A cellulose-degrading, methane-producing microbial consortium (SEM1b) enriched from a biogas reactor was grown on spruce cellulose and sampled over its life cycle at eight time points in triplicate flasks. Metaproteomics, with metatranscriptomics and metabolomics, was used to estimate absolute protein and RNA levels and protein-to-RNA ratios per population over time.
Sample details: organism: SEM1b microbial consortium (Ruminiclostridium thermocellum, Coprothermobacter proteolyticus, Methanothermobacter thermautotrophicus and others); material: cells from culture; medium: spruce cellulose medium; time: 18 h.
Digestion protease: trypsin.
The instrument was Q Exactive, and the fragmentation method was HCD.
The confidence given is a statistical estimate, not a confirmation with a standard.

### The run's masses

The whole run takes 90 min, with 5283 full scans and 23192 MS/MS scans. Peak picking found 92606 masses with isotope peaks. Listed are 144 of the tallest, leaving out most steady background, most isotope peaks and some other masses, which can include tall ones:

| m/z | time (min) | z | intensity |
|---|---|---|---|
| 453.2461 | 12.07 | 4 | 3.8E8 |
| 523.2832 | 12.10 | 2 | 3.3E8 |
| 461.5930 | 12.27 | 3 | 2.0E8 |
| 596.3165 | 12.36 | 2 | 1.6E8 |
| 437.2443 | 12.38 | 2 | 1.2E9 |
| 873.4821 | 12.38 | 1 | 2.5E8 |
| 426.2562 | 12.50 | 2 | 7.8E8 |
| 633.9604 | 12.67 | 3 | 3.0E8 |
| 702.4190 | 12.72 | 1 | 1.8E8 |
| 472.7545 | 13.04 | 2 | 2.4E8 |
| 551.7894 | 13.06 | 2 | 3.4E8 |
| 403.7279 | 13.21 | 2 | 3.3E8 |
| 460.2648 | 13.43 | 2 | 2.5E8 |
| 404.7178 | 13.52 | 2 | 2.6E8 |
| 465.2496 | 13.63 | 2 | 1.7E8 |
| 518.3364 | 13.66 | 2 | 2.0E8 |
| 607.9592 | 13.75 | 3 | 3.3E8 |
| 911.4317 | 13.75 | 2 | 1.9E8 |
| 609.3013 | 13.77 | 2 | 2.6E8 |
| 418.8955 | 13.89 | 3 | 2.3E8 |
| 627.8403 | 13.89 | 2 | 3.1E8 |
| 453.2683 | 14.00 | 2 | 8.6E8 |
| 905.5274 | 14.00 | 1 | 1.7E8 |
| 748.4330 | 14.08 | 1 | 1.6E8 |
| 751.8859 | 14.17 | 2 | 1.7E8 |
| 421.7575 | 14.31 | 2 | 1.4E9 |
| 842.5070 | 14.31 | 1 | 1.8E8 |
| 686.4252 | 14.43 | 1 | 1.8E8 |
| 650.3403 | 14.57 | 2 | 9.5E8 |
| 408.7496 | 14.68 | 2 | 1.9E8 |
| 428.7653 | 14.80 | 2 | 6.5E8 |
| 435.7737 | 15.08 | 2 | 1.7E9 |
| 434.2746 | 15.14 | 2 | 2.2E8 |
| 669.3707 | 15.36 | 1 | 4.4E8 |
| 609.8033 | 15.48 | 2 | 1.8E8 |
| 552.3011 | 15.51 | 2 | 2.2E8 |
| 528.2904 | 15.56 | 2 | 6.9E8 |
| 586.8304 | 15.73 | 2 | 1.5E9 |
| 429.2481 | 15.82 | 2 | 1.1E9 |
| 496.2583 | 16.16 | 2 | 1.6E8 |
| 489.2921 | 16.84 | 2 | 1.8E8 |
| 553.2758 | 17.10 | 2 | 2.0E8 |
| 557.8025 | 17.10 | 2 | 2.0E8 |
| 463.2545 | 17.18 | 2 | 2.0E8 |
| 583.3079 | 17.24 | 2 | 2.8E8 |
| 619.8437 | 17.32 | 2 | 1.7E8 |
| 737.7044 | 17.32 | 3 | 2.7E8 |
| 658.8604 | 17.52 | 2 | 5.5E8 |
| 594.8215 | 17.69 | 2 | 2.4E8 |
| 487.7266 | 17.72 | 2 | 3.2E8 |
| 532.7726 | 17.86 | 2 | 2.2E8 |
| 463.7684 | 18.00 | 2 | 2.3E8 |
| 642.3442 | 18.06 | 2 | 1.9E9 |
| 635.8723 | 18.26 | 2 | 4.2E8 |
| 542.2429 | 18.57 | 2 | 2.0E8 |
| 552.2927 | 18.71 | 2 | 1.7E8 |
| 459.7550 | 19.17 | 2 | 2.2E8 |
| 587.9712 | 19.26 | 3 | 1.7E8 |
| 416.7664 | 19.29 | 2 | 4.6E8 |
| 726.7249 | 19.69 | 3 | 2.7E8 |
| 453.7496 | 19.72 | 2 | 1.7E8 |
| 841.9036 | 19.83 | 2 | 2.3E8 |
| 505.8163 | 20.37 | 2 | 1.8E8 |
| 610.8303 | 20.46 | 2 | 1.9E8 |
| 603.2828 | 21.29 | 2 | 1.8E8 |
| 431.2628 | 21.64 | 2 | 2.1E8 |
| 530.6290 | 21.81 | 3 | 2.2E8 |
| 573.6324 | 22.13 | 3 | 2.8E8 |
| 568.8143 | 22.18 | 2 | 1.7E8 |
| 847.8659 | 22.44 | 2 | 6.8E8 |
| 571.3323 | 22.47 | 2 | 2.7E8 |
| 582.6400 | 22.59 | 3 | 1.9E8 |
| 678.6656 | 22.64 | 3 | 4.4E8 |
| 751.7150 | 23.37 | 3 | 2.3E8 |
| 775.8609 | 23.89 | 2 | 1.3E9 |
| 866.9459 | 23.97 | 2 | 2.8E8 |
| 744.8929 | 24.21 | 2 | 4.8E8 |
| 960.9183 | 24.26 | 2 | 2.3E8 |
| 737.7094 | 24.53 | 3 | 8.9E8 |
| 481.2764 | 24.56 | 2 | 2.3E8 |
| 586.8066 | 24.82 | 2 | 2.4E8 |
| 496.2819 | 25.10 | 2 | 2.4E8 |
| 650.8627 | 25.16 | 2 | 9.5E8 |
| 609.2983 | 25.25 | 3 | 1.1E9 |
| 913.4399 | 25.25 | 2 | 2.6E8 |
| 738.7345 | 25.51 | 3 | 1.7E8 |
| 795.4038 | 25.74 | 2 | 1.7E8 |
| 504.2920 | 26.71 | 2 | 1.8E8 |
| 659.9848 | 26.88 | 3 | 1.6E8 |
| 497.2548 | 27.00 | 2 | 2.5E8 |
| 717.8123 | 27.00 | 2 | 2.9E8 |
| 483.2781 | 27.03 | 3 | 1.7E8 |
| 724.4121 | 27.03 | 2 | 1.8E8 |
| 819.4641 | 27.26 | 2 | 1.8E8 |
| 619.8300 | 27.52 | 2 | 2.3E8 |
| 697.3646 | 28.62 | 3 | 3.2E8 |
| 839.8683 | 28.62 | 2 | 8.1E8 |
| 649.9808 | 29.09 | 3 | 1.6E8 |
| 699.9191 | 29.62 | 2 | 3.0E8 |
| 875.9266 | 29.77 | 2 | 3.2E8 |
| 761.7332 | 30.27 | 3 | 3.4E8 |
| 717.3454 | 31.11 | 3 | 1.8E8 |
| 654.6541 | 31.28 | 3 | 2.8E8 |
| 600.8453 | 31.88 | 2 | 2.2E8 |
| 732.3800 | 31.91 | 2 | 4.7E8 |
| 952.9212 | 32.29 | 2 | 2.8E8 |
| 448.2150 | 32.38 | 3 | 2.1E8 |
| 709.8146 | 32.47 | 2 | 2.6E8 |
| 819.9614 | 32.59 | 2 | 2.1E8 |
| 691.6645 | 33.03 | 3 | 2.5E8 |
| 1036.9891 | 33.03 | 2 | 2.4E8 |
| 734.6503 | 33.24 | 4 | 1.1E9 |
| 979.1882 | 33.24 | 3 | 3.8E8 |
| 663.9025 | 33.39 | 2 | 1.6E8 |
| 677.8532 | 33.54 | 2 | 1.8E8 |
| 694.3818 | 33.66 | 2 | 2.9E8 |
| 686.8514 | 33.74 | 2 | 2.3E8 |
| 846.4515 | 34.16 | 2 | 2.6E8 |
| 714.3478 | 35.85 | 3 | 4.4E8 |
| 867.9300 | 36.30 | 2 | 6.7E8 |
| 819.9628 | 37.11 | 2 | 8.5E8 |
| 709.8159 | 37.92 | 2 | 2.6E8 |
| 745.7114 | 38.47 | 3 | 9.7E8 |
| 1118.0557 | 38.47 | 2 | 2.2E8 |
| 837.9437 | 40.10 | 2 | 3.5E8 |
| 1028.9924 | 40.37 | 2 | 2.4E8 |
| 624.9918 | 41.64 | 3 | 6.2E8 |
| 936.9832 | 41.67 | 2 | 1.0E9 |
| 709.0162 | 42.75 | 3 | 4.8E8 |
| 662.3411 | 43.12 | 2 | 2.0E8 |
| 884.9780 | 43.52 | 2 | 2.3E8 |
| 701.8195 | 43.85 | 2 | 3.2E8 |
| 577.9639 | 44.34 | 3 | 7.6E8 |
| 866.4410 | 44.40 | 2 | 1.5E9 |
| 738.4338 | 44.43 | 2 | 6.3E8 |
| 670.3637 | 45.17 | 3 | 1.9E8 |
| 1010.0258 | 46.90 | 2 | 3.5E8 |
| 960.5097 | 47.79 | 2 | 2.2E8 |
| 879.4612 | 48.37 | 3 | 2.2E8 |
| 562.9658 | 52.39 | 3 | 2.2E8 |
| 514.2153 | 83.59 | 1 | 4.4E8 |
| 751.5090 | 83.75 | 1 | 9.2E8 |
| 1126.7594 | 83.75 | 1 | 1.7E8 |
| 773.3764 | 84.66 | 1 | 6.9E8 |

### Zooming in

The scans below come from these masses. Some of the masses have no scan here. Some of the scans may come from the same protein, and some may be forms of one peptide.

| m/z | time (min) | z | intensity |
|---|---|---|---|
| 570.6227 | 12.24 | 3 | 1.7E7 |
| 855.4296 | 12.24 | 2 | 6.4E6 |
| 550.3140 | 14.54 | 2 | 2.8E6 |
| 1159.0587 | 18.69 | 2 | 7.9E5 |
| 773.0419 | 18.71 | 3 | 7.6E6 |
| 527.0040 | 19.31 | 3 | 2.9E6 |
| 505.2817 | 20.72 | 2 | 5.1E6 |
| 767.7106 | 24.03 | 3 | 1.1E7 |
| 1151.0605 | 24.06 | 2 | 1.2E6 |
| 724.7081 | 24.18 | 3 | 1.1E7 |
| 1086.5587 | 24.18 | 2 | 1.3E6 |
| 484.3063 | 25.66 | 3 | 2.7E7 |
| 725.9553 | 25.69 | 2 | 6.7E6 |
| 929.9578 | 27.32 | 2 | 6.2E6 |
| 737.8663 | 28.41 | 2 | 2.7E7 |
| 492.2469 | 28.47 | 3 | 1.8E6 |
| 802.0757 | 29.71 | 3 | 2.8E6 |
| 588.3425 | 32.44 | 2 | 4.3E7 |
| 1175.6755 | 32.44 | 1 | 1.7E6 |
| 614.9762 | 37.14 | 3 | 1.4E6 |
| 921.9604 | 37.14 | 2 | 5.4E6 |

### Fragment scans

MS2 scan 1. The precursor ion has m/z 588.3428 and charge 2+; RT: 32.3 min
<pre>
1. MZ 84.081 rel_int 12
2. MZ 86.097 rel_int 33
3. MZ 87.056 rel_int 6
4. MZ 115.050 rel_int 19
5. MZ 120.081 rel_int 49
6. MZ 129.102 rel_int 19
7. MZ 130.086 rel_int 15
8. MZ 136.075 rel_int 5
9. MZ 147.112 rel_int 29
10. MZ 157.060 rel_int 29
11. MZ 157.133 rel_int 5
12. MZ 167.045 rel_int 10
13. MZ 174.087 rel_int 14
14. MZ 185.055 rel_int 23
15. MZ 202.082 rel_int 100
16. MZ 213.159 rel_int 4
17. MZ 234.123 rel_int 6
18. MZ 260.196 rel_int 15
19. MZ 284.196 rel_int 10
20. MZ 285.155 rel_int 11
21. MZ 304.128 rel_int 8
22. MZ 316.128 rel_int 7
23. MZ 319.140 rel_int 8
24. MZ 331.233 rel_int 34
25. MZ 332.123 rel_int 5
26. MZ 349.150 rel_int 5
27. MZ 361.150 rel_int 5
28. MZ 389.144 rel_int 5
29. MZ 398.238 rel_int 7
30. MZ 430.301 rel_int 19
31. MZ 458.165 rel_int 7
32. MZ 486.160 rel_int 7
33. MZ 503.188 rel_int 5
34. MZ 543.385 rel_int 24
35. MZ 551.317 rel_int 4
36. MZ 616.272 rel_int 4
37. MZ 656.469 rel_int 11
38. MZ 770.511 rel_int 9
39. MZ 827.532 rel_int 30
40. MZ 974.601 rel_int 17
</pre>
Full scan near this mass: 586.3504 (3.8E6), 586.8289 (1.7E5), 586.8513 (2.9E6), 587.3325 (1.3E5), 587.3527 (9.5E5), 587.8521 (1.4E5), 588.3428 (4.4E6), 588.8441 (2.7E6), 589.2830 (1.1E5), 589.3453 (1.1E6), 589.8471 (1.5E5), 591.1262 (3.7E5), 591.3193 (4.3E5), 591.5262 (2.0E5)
First choice: SNFGNILVALK, 99%
Assignments:
  202.082 b2
  120.081 imm F
  331.233 y3
  86.097 imm L/I
  827.532 y8
  147.112 y1
  543.385 y5
  185.055 b2-NH3
  430.301 y4
  129.102 y1-H2O
  974.601 y9
  260.196 y2
  130.086 y1-NH3
  174.087 a2
  84.081 imm K-NH3
  285.155 int(GNI)
  656.469 y6
  284.196 int(LVA)
  770.511 y7
  319.140 int(NFG)
  398.238 int(GNIL)
  87.056 imm N
  389.144 b4-NH3
  503.188 b5-NH3
  332.123 b3-NH3
  349.150 b3
  213.159 int(LV)
  616.272 b6-NH3

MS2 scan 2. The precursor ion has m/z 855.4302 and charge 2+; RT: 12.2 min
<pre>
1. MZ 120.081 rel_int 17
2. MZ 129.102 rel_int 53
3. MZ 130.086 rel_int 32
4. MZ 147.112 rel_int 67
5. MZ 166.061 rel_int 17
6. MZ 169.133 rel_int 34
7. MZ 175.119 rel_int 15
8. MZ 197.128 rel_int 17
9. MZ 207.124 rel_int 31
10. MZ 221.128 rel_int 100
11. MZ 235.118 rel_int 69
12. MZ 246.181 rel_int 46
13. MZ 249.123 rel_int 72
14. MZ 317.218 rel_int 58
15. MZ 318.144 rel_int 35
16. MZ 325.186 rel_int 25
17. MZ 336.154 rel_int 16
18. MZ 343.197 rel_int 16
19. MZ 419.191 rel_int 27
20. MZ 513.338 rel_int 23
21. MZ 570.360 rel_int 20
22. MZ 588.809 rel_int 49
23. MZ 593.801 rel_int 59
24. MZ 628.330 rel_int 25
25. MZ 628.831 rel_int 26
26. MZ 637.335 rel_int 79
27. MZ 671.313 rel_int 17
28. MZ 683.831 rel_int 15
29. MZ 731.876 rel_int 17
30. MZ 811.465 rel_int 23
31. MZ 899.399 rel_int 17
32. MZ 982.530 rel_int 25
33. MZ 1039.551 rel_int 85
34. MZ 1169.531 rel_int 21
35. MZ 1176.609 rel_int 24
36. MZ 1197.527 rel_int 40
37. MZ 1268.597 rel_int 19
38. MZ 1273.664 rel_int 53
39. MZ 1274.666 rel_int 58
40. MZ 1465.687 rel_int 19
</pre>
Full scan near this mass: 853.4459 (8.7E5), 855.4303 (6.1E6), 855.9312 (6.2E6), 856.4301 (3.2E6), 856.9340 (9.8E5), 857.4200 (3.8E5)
First choice: TFSTPHGGGGPGSGPVAVK, 99%
Assignments:
  221.128 a2
  1039.551 y13
  637.335 y15^2+
  249.123 b2
  235.118 int(PH)
  147.112 y1
  317.218 y3
  1274.666 y15 M+1
  129.102 y1-H2O
  1273.664 y15
  588.809 y14^2+
  246.181 y2
  1197.527 b14
  318.144 b3-H2O
  169.133 int(PV-CO)
  130.086 y1-NH3
  207.124 int(PH-CO)
  419.191 b4-H2O
  628.831 y15-H2O^2+ M+1
  982.530 y12
  325.186 int(GPVA)
  628.330 y15-H2O^2+
  1176.609 y14
  811.465 y9
  513.338 y5
  1169.531 a14
  570.360 y6
  197.128 int(PV)
  671.313 b6
  120.081 imm F
  899.399 b10
  336.154 b3

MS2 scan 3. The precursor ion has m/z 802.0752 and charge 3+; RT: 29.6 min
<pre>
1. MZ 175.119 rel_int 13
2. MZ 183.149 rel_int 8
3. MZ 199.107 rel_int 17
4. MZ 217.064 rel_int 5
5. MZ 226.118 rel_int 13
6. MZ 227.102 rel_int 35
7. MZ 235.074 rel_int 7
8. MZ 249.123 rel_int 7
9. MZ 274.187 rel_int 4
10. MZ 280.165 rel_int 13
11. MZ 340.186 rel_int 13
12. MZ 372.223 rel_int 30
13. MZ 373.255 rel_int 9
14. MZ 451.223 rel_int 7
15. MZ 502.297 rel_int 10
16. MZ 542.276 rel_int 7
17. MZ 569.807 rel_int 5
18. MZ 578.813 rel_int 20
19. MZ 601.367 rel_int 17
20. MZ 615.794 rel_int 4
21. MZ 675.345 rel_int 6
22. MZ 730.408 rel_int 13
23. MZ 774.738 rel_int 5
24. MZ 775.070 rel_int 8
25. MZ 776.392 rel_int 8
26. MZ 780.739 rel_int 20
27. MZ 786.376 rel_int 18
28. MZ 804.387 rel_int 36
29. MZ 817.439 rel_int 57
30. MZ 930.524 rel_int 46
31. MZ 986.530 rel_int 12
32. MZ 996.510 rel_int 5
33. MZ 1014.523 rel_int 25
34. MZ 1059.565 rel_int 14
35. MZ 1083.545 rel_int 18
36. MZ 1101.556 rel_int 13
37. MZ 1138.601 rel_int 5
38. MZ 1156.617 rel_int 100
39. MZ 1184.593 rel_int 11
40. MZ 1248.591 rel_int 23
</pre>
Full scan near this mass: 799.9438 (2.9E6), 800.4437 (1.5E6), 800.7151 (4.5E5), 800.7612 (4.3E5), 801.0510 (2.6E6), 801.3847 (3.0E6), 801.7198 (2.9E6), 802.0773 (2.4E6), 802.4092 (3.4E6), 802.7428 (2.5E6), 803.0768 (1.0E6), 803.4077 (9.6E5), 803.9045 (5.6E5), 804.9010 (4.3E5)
First choice: EFLREEPLSM(ox)PELSEVEVVR, 99%
Assignments:
  1156.617 y10
  817.439 y7
  930.524 y8
  804.387 b6
  227.102 int(EP)
  1014.523 b8
  1248.591 b10
  780.739 p-CH4SO^3+
  578.813 y10^2+
  1083.545 b9-H2O
  786.376 b6-H2O
  601.367 y5
  199.107 int(EP-CO)
  1059.565 y9
  1101.556 b9
  730.408 y6
  175.119 y1
  340.186 int(EPL)
  986.530 a8
  1184.593 b10-CH4SO
  502.297 y4
  373.255 y3
  776.392 a6
  249.123 a2
  542.276 b9-H2O^2+
  235.074 int(SM(ox))
  451.223 b7^2+
  675.345 b5
  217.064 int(SM(ox)-H2O)
  1138.601 y10-H2O
  996.510 b8-H2O
  569.807 y10-H2O^2+
  274.187 y2
  615.794 b10-H2O^2+

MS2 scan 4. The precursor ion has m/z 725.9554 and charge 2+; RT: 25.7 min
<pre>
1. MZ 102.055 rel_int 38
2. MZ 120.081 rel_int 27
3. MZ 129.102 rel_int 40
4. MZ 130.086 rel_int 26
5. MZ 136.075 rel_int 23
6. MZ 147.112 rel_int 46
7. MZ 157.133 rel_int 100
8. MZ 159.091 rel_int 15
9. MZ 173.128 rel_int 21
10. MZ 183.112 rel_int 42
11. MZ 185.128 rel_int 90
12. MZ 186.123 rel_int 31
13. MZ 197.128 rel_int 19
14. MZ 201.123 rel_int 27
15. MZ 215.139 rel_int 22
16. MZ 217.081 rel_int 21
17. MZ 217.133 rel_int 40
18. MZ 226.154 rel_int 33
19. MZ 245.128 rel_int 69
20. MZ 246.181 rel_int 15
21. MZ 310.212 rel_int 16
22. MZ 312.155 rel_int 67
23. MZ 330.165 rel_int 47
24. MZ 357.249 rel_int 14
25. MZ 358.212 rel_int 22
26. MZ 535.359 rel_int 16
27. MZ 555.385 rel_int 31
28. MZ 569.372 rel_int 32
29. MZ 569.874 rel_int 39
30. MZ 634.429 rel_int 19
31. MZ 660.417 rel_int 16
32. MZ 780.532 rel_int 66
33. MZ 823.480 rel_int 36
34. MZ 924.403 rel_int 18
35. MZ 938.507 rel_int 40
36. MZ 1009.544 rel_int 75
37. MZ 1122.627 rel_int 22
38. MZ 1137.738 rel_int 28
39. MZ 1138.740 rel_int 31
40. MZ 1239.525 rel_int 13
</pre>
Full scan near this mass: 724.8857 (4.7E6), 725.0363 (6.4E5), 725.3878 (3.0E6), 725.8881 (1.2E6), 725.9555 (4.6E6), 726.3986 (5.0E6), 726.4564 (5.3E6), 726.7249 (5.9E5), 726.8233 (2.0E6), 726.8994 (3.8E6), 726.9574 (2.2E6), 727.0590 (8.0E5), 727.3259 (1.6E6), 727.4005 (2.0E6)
First choice: ALEPFLPKPVLVK, 99%
Assignments:
  157.133 a2
  185.128 b2
  780.532 y7
  147.112 y1
  129.102 y1-H2O
  569.874 y10^2+ M+1
  102.055 imm E
  569.372 y10^2+
  555.385 y5
  1138.740 y10 M+1
  1137.738 y10
  120.081 imm F
  130.086 y1-NH3
  358.212 int(PFL)
  634.429 int(PKPVLV)
  535.359 int(PKPVL)
  310.212 int(PVL)
  246.181 y2
Likely co-fragmented peptide: LSEIADYFRPLK [z=2] - b2 201.123, b3 330.165, y3 357.249, y5 660.417, y6 823.480, y7 938.507, y8 1009.544, y9 1122.627

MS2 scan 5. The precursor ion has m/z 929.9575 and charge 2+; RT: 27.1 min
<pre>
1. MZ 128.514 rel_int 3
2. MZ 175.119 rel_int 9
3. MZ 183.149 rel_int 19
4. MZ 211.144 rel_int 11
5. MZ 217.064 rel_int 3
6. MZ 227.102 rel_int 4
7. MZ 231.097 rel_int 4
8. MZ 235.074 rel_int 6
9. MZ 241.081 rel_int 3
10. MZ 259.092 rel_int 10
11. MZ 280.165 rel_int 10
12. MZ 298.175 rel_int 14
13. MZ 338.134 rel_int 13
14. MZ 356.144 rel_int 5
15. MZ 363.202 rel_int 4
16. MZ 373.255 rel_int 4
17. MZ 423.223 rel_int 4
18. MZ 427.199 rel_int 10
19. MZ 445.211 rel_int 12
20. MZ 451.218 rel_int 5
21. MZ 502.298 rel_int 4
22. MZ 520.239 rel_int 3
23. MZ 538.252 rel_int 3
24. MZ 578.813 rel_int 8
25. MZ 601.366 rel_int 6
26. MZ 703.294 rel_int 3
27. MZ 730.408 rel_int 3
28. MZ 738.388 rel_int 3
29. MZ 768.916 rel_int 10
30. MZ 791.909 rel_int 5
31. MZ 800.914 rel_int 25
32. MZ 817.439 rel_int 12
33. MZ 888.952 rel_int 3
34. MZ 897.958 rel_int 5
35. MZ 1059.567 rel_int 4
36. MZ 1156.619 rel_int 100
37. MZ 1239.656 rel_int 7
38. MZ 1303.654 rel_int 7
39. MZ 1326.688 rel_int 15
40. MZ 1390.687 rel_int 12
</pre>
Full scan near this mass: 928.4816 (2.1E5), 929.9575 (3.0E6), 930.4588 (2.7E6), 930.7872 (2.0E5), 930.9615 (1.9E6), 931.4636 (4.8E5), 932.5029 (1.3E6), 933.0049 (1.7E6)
Compared with scan 3, this peptide measures about 545.30 Da lighter. The peaks in common include that scan's y3, y4, y5, y6, y7, y9, y10 and y10^2+. Moved by the same mass: that scan's b10 to 703.294 (b6 here).
First choice: EEPLSM(ox)PELSEVEVVR, 99%
Assignments:
  1156.619 y10
  800.914 y14^2+
  183.149 int(PL-CO)
  1326.688 y12-CH4SO
  298.175 int(PLS)
  338.134 b3-H2O
  445.211 int(PLSM(ox))
  817.439 y7
  1390.687 y12
  211.144 int(PL)
  280.165 int(PLS-H2O)
  768.916 y14-CH4SO^2+
  259.092 b2
  175.119 y1
  578.813 y10^2+
  1239.656 y11-CH4SO
  1303.654 y11
  235.074 int(SM(ox))
  601.366 y5
  356.144 b3
  897.958 p-CH4SO^2+
  791.909 y14-H2O^2+
  451.218 b4-H2O
  373.255 y3
  231.097 a2
  1059.567 y9
  227.102 int(EP)
  502.298 y4
  730.408 y6
  538.252 b5-H2O
  703.294 b6
  217.064 int(SM(ox)-H2O)
  241.081 b2-H2O

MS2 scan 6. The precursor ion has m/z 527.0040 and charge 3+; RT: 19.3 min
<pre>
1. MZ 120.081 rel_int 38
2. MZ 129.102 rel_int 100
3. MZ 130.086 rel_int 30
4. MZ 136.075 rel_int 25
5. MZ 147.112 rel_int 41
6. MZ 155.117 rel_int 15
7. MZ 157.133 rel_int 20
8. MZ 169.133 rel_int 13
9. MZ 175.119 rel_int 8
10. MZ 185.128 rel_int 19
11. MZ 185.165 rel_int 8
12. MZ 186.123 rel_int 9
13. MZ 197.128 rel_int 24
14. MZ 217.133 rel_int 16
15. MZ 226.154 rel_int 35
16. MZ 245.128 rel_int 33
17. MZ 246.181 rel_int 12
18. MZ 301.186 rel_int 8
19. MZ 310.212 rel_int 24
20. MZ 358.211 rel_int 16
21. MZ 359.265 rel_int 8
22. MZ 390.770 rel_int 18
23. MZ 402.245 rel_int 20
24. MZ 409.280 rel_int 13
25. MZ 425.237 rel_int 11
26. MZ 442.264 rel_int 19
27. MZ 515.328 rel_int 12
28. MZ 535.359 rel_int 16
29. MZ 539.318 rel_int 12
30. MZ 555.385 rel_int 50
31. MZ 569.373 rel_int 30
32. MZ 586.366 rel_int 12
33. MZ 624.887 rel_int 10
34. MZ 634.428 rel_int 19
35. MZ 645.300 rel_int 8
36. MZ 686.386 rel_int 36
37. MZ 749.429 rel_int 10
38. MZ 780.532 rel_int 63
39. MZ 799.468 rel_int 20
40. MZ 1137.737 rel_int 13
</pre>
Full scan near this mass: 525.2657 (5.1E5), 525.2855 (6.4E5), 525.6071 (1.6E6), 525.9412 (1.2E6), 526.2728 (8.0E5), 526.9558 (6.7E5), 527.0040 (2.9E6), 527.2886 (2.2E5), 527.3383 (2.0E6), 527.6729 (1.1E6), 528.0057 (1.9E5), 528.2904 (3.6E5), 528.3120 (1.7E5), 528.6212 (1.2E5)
Relative to scan 4, this peptide measures about 128.09 Da heavier. The peaks in common include scan 4's y1, y2, y5, y7, y10 and y10^2+.
First choice: KALEPFLPKPVLVK, 99%
Assignments:
  129.102 y1-H2O
  780.532 y7
  555.385 y5
  147.112 y1
  120.081 imm F
  686.386 b6
  226.154 int(PK)
  245.128 int(PF)
  130.086 y1-NH3
  569.373 y10^2+
  310.212 int(PVL)
  197.128 int(PV)
  799.468 b7
  157.133 int(AL-CO)
  634.428 int(PKPVLV)
  442.264 b4
  185.128 int(AL)
  390.770 y7^2+
  535.359 int(PKPVL)
  358.211 int(PFL)
  217.133 int(PF-CO)
  1137.737 y10
  169.133 int(PV-CO)
  409.280 int(PVLV)
  539.318 b5
  246.181 y2
  425.237 b4-NH3
  624.887 y11-H2O^2+
  359.265 y3

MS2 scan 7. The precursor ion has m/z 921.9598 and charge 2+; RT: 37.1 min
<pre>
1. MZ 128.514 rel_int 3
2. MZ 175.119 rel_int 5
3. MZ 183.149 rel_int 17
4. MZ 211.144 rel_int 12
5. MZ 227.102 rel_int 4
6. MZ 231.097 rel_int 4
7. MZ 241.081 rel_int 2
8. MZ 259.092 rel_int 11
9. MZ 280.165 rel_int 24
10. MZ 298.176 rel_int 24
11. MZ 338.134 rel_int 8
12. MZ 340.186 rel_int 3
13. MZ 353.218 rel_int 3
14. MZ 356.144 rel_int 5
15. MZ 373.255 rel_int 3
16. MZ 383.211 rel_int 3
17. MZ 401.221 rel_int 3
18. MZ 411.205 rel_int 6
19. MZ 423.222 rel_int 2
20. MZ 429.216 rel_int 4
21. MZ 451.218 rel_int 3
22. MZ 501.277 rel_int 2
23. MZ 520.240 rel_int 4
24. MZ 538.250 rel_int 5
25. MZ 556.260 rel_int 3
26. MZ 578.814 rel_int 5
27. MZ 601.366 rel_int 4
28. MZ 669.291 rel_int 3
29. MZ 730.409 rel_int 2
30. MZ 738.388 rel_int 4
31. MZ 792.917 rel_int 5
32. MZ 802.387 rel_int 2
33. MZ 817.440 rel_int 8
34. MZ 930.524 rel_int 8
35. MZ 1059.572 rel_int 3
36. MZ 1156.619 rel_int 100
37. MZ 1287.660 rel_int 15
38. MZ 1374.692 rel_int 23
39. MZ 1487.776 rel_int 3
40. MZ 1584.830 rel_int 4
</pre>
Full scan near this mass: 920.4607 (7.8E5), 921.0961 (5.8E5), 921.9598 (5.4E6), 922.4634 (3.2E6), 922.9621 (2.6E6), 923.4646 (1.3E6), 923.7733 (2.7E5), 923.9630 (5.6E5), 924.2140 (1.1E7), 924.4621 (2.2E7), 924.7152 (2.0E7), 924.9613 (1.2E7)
Compared with scan 5, the neutral mass is about 16.00 Da lighter. The peaks in common include that scan's y1, y3, y5, y6, y7, y9, y10 and y10^2+. Moved by the same mass, divided by the ion's charge: that scan's y11 to 1287.660, y12 to 1374.692, y14^2+ to 792.917.
First choice: EEPLSMPELSEVEVVR, 99%
Assignments:
  1156.619 y10
  298.176 int(PLS)
  280.165 int(PLS-H2O)
  1374.692 y12
  183.149 int(PL-CO)
  1287.660 y11
  211.144 int(PL)
  259.092 b2
  817.440 y7
  338.134 b3-H2O
  930.524 y8
  578.814 y10^2+
  175.119 y1
  792.917 y14^2+
  538.250 b5-H2O
  356.144 b3
  227.102 int(EP)
  231.097 a2
  429.216 int(PLSM)
  601.366 y5
  1584.830 y14
  556.260 b5
  1059.572 y9
  373.255 y3
  669.291 b6-H2O
  1487.776 y13
  451.218 b4-H2O
  340.186 int(EPL)
  241.081 b2-H2O
  730.409 y6

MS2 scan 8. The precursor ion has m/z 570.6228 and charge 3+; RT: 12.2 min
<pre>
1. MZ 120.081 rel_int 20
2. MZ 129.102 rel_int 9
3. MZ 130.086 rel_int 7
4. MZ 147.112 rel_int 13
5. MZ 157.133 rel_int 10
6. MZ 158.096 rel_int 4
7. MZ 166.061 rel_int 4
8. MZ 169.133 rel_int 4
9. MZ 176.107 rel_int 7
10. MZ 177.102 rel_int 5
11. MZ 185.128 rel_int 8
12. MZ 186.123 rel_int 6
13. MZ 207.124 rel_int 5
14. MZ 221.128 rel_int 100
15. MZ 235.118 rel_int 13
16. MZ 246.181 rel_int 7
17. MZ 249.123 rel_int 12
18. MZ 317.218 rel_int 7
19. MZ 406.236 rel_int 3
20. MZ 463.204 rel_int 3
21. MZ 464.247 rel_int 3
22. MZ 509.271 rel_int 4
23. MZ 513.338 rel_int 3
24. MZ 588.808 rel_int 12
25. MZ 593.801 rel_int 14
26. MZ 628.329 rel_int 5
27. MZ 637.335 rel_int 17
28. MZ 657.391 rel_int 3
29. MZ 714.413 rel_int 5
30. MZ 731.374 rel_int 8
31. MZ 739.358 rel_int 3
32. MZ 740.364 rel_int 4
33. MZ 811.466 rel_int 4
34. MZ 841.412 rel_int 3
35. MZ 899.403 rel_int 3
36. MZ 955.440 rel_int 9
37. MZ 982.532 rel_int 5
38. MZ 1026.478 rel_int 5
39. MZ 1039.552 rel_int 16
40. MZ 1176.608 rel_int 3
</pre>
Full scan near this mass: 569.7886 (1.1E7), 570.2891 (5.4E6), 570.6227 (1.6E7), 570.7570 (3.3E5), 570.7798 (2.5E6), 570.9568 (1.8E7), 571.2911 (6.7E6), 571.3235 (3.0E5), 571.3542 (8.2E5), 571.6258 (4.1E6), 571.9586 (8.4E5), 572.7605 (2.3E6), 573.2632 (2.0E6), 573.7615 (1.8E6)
Same neutral mass as scan 2, in a different charge state and at about the same time. Recurring here: that scan's y3, y5, y9, y12, y13, y14, y14^2+ and y15^2+.
First choice: TFSTPHGGGGPGSGPVAVK, 99%
Assignments:
  221.128 a2
  120.081 imm F
  637.335 y15^2+
  1039.552 y13
  235.118 int(PH)
  147.112 y1
  249.123 b2
  588.808 y14^2+
  129.102 y1-H2O
  731.374 y17^2+
  246.181 y2
  317.218 y3
  130.086 y1-NH3
  714.413 y8
  628.329 y15-H2O^2+
  207.124 int(PH-CO)
  982.532 y12
  811.466 y9
  657.391 y7
  463.204 int(PHGGGG)
  1176.608 y14
  513.338 y5
  899.403 b10
  406.236 y9^2+

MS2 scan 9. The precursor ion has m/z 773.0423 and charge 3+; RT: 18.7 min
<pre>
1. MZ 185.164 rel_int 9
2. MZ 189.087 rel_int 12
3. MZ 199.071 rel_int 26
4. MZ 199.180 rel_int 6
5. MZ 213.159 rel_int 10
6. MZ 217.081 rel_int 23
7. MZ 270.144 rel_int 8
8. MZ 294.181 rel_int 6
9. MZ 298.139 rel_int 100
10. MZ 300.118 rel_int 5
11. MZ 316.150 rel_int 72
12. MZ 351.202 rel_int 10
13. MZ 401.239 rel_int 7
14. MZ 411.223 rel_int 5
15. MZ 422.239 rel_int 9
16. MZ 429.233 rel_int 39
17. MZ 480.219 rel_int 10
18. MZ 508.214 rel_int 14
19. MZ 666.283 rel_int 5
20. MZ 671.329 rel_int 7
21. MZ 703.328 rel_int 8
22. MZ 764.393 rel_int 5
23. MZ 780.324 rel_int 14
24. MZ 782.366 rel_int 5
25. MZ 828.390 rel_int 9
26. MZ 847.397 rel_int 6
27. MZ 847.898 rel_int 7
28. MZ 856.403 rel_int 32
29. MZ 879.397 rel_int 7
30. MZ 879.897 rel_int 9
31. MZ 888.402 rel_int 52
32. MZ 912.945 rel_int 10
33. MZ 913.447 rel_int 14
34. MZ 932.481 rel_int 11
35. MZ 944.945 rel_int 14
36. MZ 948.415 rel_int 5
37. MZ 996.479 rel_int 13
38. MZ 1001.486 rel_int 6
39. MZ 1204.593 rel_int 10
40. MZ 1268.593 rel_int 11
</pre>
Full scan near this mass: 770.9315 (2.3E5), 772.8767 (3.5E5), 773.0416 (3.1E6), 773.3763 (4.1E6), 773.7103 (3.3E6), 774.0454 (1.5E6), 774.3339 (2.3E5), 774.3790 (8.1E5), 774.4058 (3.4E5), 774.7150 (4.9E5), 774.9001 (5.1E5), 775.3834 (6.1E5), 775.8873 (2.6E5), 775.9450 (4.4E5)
First choice: DTVIIPDSAHGTNPASATM(ox)AGFK, 99%
Assignments:
  298.139 b3-H2O
  316.150 b3
  888.402 y18^2+
  429.233 b4
  856.403 y18-CH4SO^2+
  199.071 b2-H2O
  217.081 b2
  508.214 int(PDSAH)
  913.447 y19-CH4SO^2+ M+1
  944.945 y19^2+
  996.479 y10
  189.087 a2
  1268.593 y13
  932.481 y10-CH4SO
  912.945 y19-CH4SO^2+
  351.202 y3
  213.159 int(VI)
  1204.593 y13-CH4SO
  422.239 y4
  879.897 y18-NH3^2+
  828.390 y8
  185.164 int(VI-CO)
  703.328 y14^2+
  879.397 y18-H2O^2+
  671.329 y14-CH4SO^2+
  401.239 a4
  294.181 y2
  1001.486 y20^2+
  782.366 y16^2+
  764.393 y8-CH4SO
  411.223 b4-H2O
  300.118 int(PDS)

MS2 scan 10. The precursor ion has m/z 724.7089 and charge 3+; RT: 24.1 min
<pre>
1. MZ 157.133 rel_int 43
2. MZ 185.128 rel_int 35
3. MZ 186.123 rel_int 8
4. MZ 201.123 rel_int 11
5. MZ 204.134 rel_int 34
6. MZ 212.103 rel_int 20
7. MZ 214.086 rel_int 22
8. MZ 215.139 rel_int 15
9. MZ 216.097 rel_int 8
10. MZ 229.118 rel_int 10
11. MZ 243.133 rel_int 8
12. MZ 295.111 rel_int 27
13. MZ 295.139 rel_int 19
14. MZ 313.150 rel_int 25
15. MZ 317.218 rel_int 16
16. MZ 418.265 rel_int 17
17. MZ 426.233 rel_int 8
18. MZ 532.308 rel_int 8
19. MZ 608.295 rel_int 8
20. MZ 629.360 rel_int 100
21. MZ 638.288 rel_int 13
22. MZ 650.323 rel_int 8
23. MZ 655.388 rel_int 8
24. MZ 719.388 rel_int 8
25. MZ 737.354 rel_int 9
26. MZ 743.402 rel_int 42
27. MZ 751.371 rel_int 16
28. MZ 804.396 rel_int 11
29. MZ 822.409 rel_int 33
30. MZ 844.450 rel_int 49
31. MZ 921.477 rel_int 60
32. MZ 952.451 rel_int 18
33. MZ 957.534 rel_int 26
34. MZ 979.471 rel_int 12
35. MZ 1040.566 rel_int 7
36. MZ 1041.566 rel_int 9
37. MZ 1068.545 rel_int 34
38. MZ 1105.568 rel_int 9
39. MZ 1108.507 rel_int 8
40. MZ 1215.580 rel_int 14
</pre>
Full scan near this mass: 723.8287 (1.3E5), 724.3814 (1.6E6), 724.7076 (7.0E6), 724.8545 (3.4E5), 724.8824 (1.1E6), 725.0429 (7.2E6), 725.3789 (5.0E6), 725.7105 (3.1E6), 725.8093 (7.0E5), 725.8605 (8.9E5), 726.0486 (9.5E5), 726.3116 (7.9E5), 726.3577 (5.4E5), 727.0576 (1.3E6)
First choice: ALVNDHTAVFM(ox)LTNPNTLGK, 99%
Assignments:
  629.360 y6
  921.477 b9
  844.450 y8
  157.133 a2
  743.402 y7
  185.128 b2
  1068.545 b10
  204.134 y2
  822.409 b8
  295.111 int(FM(ox))
  957.534 y9
  313.150 int(TNP)
  212.103 int(NP)
  295.139 int(TNP-H2O)
  418.265 y4
  317.218 y3
  751.371 b7
  215.139 int(LT)
  1215.580 b11
  201.123 y4-NH3^2+
  804.396 b8-H2O
  1041.566 y10-CH4SO M+1
  650.323 b6
  608.295 b11^2+
  532.308 y5
  216.097 int(TN)
  426.233 int(LTNP)
  186.123 y2-H2O
  1040.566 y10-CH4SO

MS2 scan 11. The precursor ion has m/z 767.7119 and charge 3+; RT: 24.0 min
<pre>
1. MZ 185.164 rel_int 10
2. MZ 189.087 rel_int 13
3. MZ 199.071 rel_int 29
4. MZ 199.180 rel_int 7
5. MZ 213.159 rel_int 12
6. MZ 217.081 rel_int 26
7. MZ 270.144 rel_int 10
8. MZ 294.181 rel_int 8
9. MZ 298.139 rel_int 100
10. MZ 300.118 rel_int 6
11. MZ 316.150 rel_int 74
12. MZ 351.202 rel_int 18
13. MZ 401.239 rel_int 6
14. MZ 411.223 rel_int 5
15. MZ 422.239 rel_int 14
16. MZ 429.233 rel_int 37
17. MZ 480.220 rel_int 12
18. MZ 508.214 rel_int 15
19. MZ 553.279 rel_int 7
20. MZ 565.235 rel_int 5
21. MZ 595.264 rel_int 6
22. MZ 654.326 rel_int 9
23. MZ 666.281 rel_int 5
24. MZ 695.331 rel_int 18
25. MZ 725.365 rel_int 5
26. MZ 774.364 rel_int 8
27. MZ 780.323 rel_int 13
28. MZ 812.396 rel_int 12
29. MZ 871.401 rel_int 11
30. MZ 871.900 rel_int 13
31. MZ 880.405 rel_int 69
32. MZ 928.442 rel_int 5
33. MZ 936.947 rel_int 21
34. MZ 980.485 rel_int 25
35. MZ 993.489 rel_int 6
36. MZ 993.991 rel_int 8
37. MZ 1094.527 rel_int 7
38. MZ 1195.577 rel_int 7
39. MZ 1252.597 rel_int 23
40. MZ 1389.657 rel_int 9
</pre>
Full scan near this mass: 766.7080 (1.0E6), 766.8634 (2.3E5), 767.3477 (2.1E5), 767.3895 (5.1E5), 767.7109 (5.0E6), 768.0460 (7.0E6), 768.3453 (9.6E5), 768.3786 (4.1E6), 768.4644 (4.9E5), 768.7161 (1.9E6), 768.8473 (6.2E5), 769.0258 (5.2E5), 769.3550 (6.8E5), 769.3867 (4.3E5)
Relative to scan 9, this peptide measures about 15.99 Da lighter. The peaks in common include that scan's b2, b3, b4, y2, y3 and y4. Shifted by that mass, divided by the ion's charge: scan 9's y8 to 812.396, y10 to 980.485, y13 to 1252.597, y14^2+ to 695.331, y16^2+ to 774.364.
First choice: DTVIIPDSAHGTNPASATMAGFK, 99%
Assignments:
  298.139 b3-H2O
  316.150 b3
  880.405 y18^2+
  429.233 b4
  199.071 b2-H2O
  217.081 b2
  980.485 y10
  1252.597 y13
  936.947 y19^2+
  351.202 y3
  695.331 y14^2+
  508.214 int(PDSAH)
  422.239 y4
  871.900 y18-NH3^2+
  189.087 a2
  213.159 int(VI)
  812.396 y8
  871.401 y18-H2O^2+
  185.164 int(VI-CO)
  654.326 y6
  1389.657 y14
  993.991 y20^2+ M+1
  294.181 y2
  774.364 y16^2+
  553.279 y5
  1094.527 y11
  1195.577 y12
  401.239 a4
  300.118 int(PDS)
  993.489 y20^2+
  725.365 y7
  565.235 int(PDSAHG)
  411.223 b4-H2O
  928.442 y19-NH3^2+

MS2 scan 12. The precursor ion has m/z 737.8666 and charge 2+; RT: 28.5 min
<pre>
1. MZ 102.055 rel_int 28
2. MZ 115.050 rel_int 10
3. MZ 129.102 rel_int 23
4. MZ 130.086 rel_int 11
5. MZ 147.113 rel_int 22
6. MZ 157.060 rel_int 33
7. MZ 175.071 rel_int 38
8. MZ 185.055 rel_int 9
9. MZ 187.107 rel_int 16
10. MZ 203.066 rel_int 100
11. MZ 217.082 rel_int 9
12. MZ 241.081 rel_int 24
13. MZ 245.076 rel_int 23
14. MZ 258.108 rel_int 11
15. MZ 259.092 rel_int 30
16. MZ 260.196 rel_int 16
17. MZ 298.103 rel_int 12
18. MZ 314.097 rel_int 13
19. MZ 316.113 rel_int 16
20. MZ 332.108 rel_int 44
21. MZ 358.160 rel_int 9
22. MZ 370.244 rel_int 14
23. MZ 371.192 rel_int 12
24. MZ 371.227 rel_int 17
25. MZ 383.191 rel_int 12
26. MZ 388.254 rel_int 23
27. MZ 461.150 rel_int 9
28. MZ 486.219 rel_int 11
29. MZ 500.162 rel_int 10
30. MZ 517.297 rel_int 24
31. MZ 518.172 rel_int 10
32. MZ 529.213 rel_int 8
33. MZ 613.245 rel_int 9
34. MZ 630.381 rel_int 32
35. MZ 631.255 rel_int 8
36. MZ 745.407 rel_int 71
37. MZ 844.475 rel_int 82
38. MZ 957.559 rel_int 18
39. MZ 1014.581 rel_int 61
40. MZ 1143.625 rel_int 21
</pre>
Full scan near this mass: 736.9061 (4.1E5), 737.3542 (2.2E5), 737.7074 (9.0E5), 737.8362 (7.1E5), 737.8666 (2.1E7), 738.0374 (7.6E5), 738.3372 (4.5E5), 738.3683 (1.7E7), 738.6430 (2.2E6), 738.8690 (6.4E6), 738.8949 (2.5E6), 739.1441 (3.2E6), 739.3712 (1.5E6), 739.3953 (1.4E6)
First choice: SDEEGLVDLEQLK, 99%
Assignments:
  203.066 b2
  844.475 y7
  745.407 y6
  1014.581 y9
  332.108 b3
  175.071 a2
  630.381 y5
  259.092 int(EE)
  102.055 imm E
  241.081 int(EE-H2O)
  517.297 y4
  129.102 y1-H2O
  388.254 y3
  245.076 int(DE)
  147.113 y1
  1143.625 y10
  957.559 y8
  371.227 y3-NH3
  316.113 int(EEG)
  260.196 y2
  370.244 y3-H2O
  314.097 b3-H2O
  371.192 int(LEQ)
  298.103 int(EEG-H2O)
  486.219 int(DLEQ)
  258.108 int(EQ)
  130.086 y1-NH3
  518.172 b5
  500.162 b5-H2O
  613.245 b6-H2O
  185.055 b2-H2O
  461.150 b4
  217.082 int(DE-CO)
  358.160 int(DLE)
  631.255 b6

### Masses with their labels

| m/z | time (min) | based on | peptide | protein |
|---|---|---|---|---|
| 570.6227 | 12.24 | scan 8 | TFSTPHGGGGPGSGPVAVK | gcvPB |
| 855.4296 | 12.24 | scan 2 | TFSTPHGGGGPGSGPVAVK | gcvPB |
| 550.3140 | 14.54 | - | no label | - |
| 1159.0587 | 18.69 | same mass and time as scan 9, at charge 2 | DTVIIPDSAHGTNPASATM(ox)AGFK | gcvPB |
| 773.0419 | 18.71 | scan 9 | DTVIIPDSAHGTNPASATM(ox)AGFK | gcvPB |
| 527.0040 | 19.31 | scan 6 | KALEPFLPKPVLVK | gcvPB |
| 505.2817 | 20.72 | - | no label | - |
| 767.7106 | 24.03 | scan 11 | DTVIIPDSAHGTNPASATMAGFK | gcvPB |
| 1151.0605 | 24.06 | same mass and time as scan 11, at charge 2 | DTVIIPDSAHGTNPASATMAGFK | gcvPB |
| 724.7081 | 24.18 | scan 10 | ALVNDHTAVFM(ox)LTNPNTLGK | gcvPB |
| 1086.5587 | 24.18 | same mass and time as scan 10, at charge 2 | ALVNDHTAVFM(ox)LTNPNTLGK | gcvPB |
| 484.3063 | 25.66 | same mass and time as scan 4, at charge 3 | ALEPFLPKPVLVK | gcvPB |
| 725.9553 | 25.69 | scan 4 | ALEPFLPKPVLVK | gcvPB |
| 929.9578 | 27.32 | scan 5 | EEPLSM(ox)PELSEVEVVR | gcvPB |
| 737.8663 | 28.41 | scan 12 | SDEEGLVDLEQLK | gcvPB |
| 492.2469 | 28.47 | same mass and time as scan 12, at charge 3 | SDEEGLVDLEQLK | gcvPB |
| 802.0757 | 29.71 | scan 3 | EFLREEPLSM(ox)PELSEVEVVR | gcvPB |
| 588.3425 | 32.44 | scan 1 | SNFGNILVALK | gcvPB |
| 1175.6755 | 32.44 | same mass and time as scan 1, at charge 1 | SNFGNILVALK | gcvPB |
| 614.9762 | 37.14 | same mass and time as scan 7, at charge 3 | EEPLSMPELSEVEVVR | gcvPB |
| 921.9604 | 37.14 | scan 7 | EEPLSMPELSEVEVVR | gcvPB |

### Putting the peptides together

- Scans 1, 2, 3, 4, 5, 6, 7, 8, 9, 10, 11 and 12: 9 peptides of Probable glycine dehydrogenase (decarboxylating) subunit 2 (gcvPB, B5Y9D3, Coprothermobacter proteolyticus). These scans cover residues 32-51, 155-177, 183-215, 265-297 and 322-332 of its 480 residues.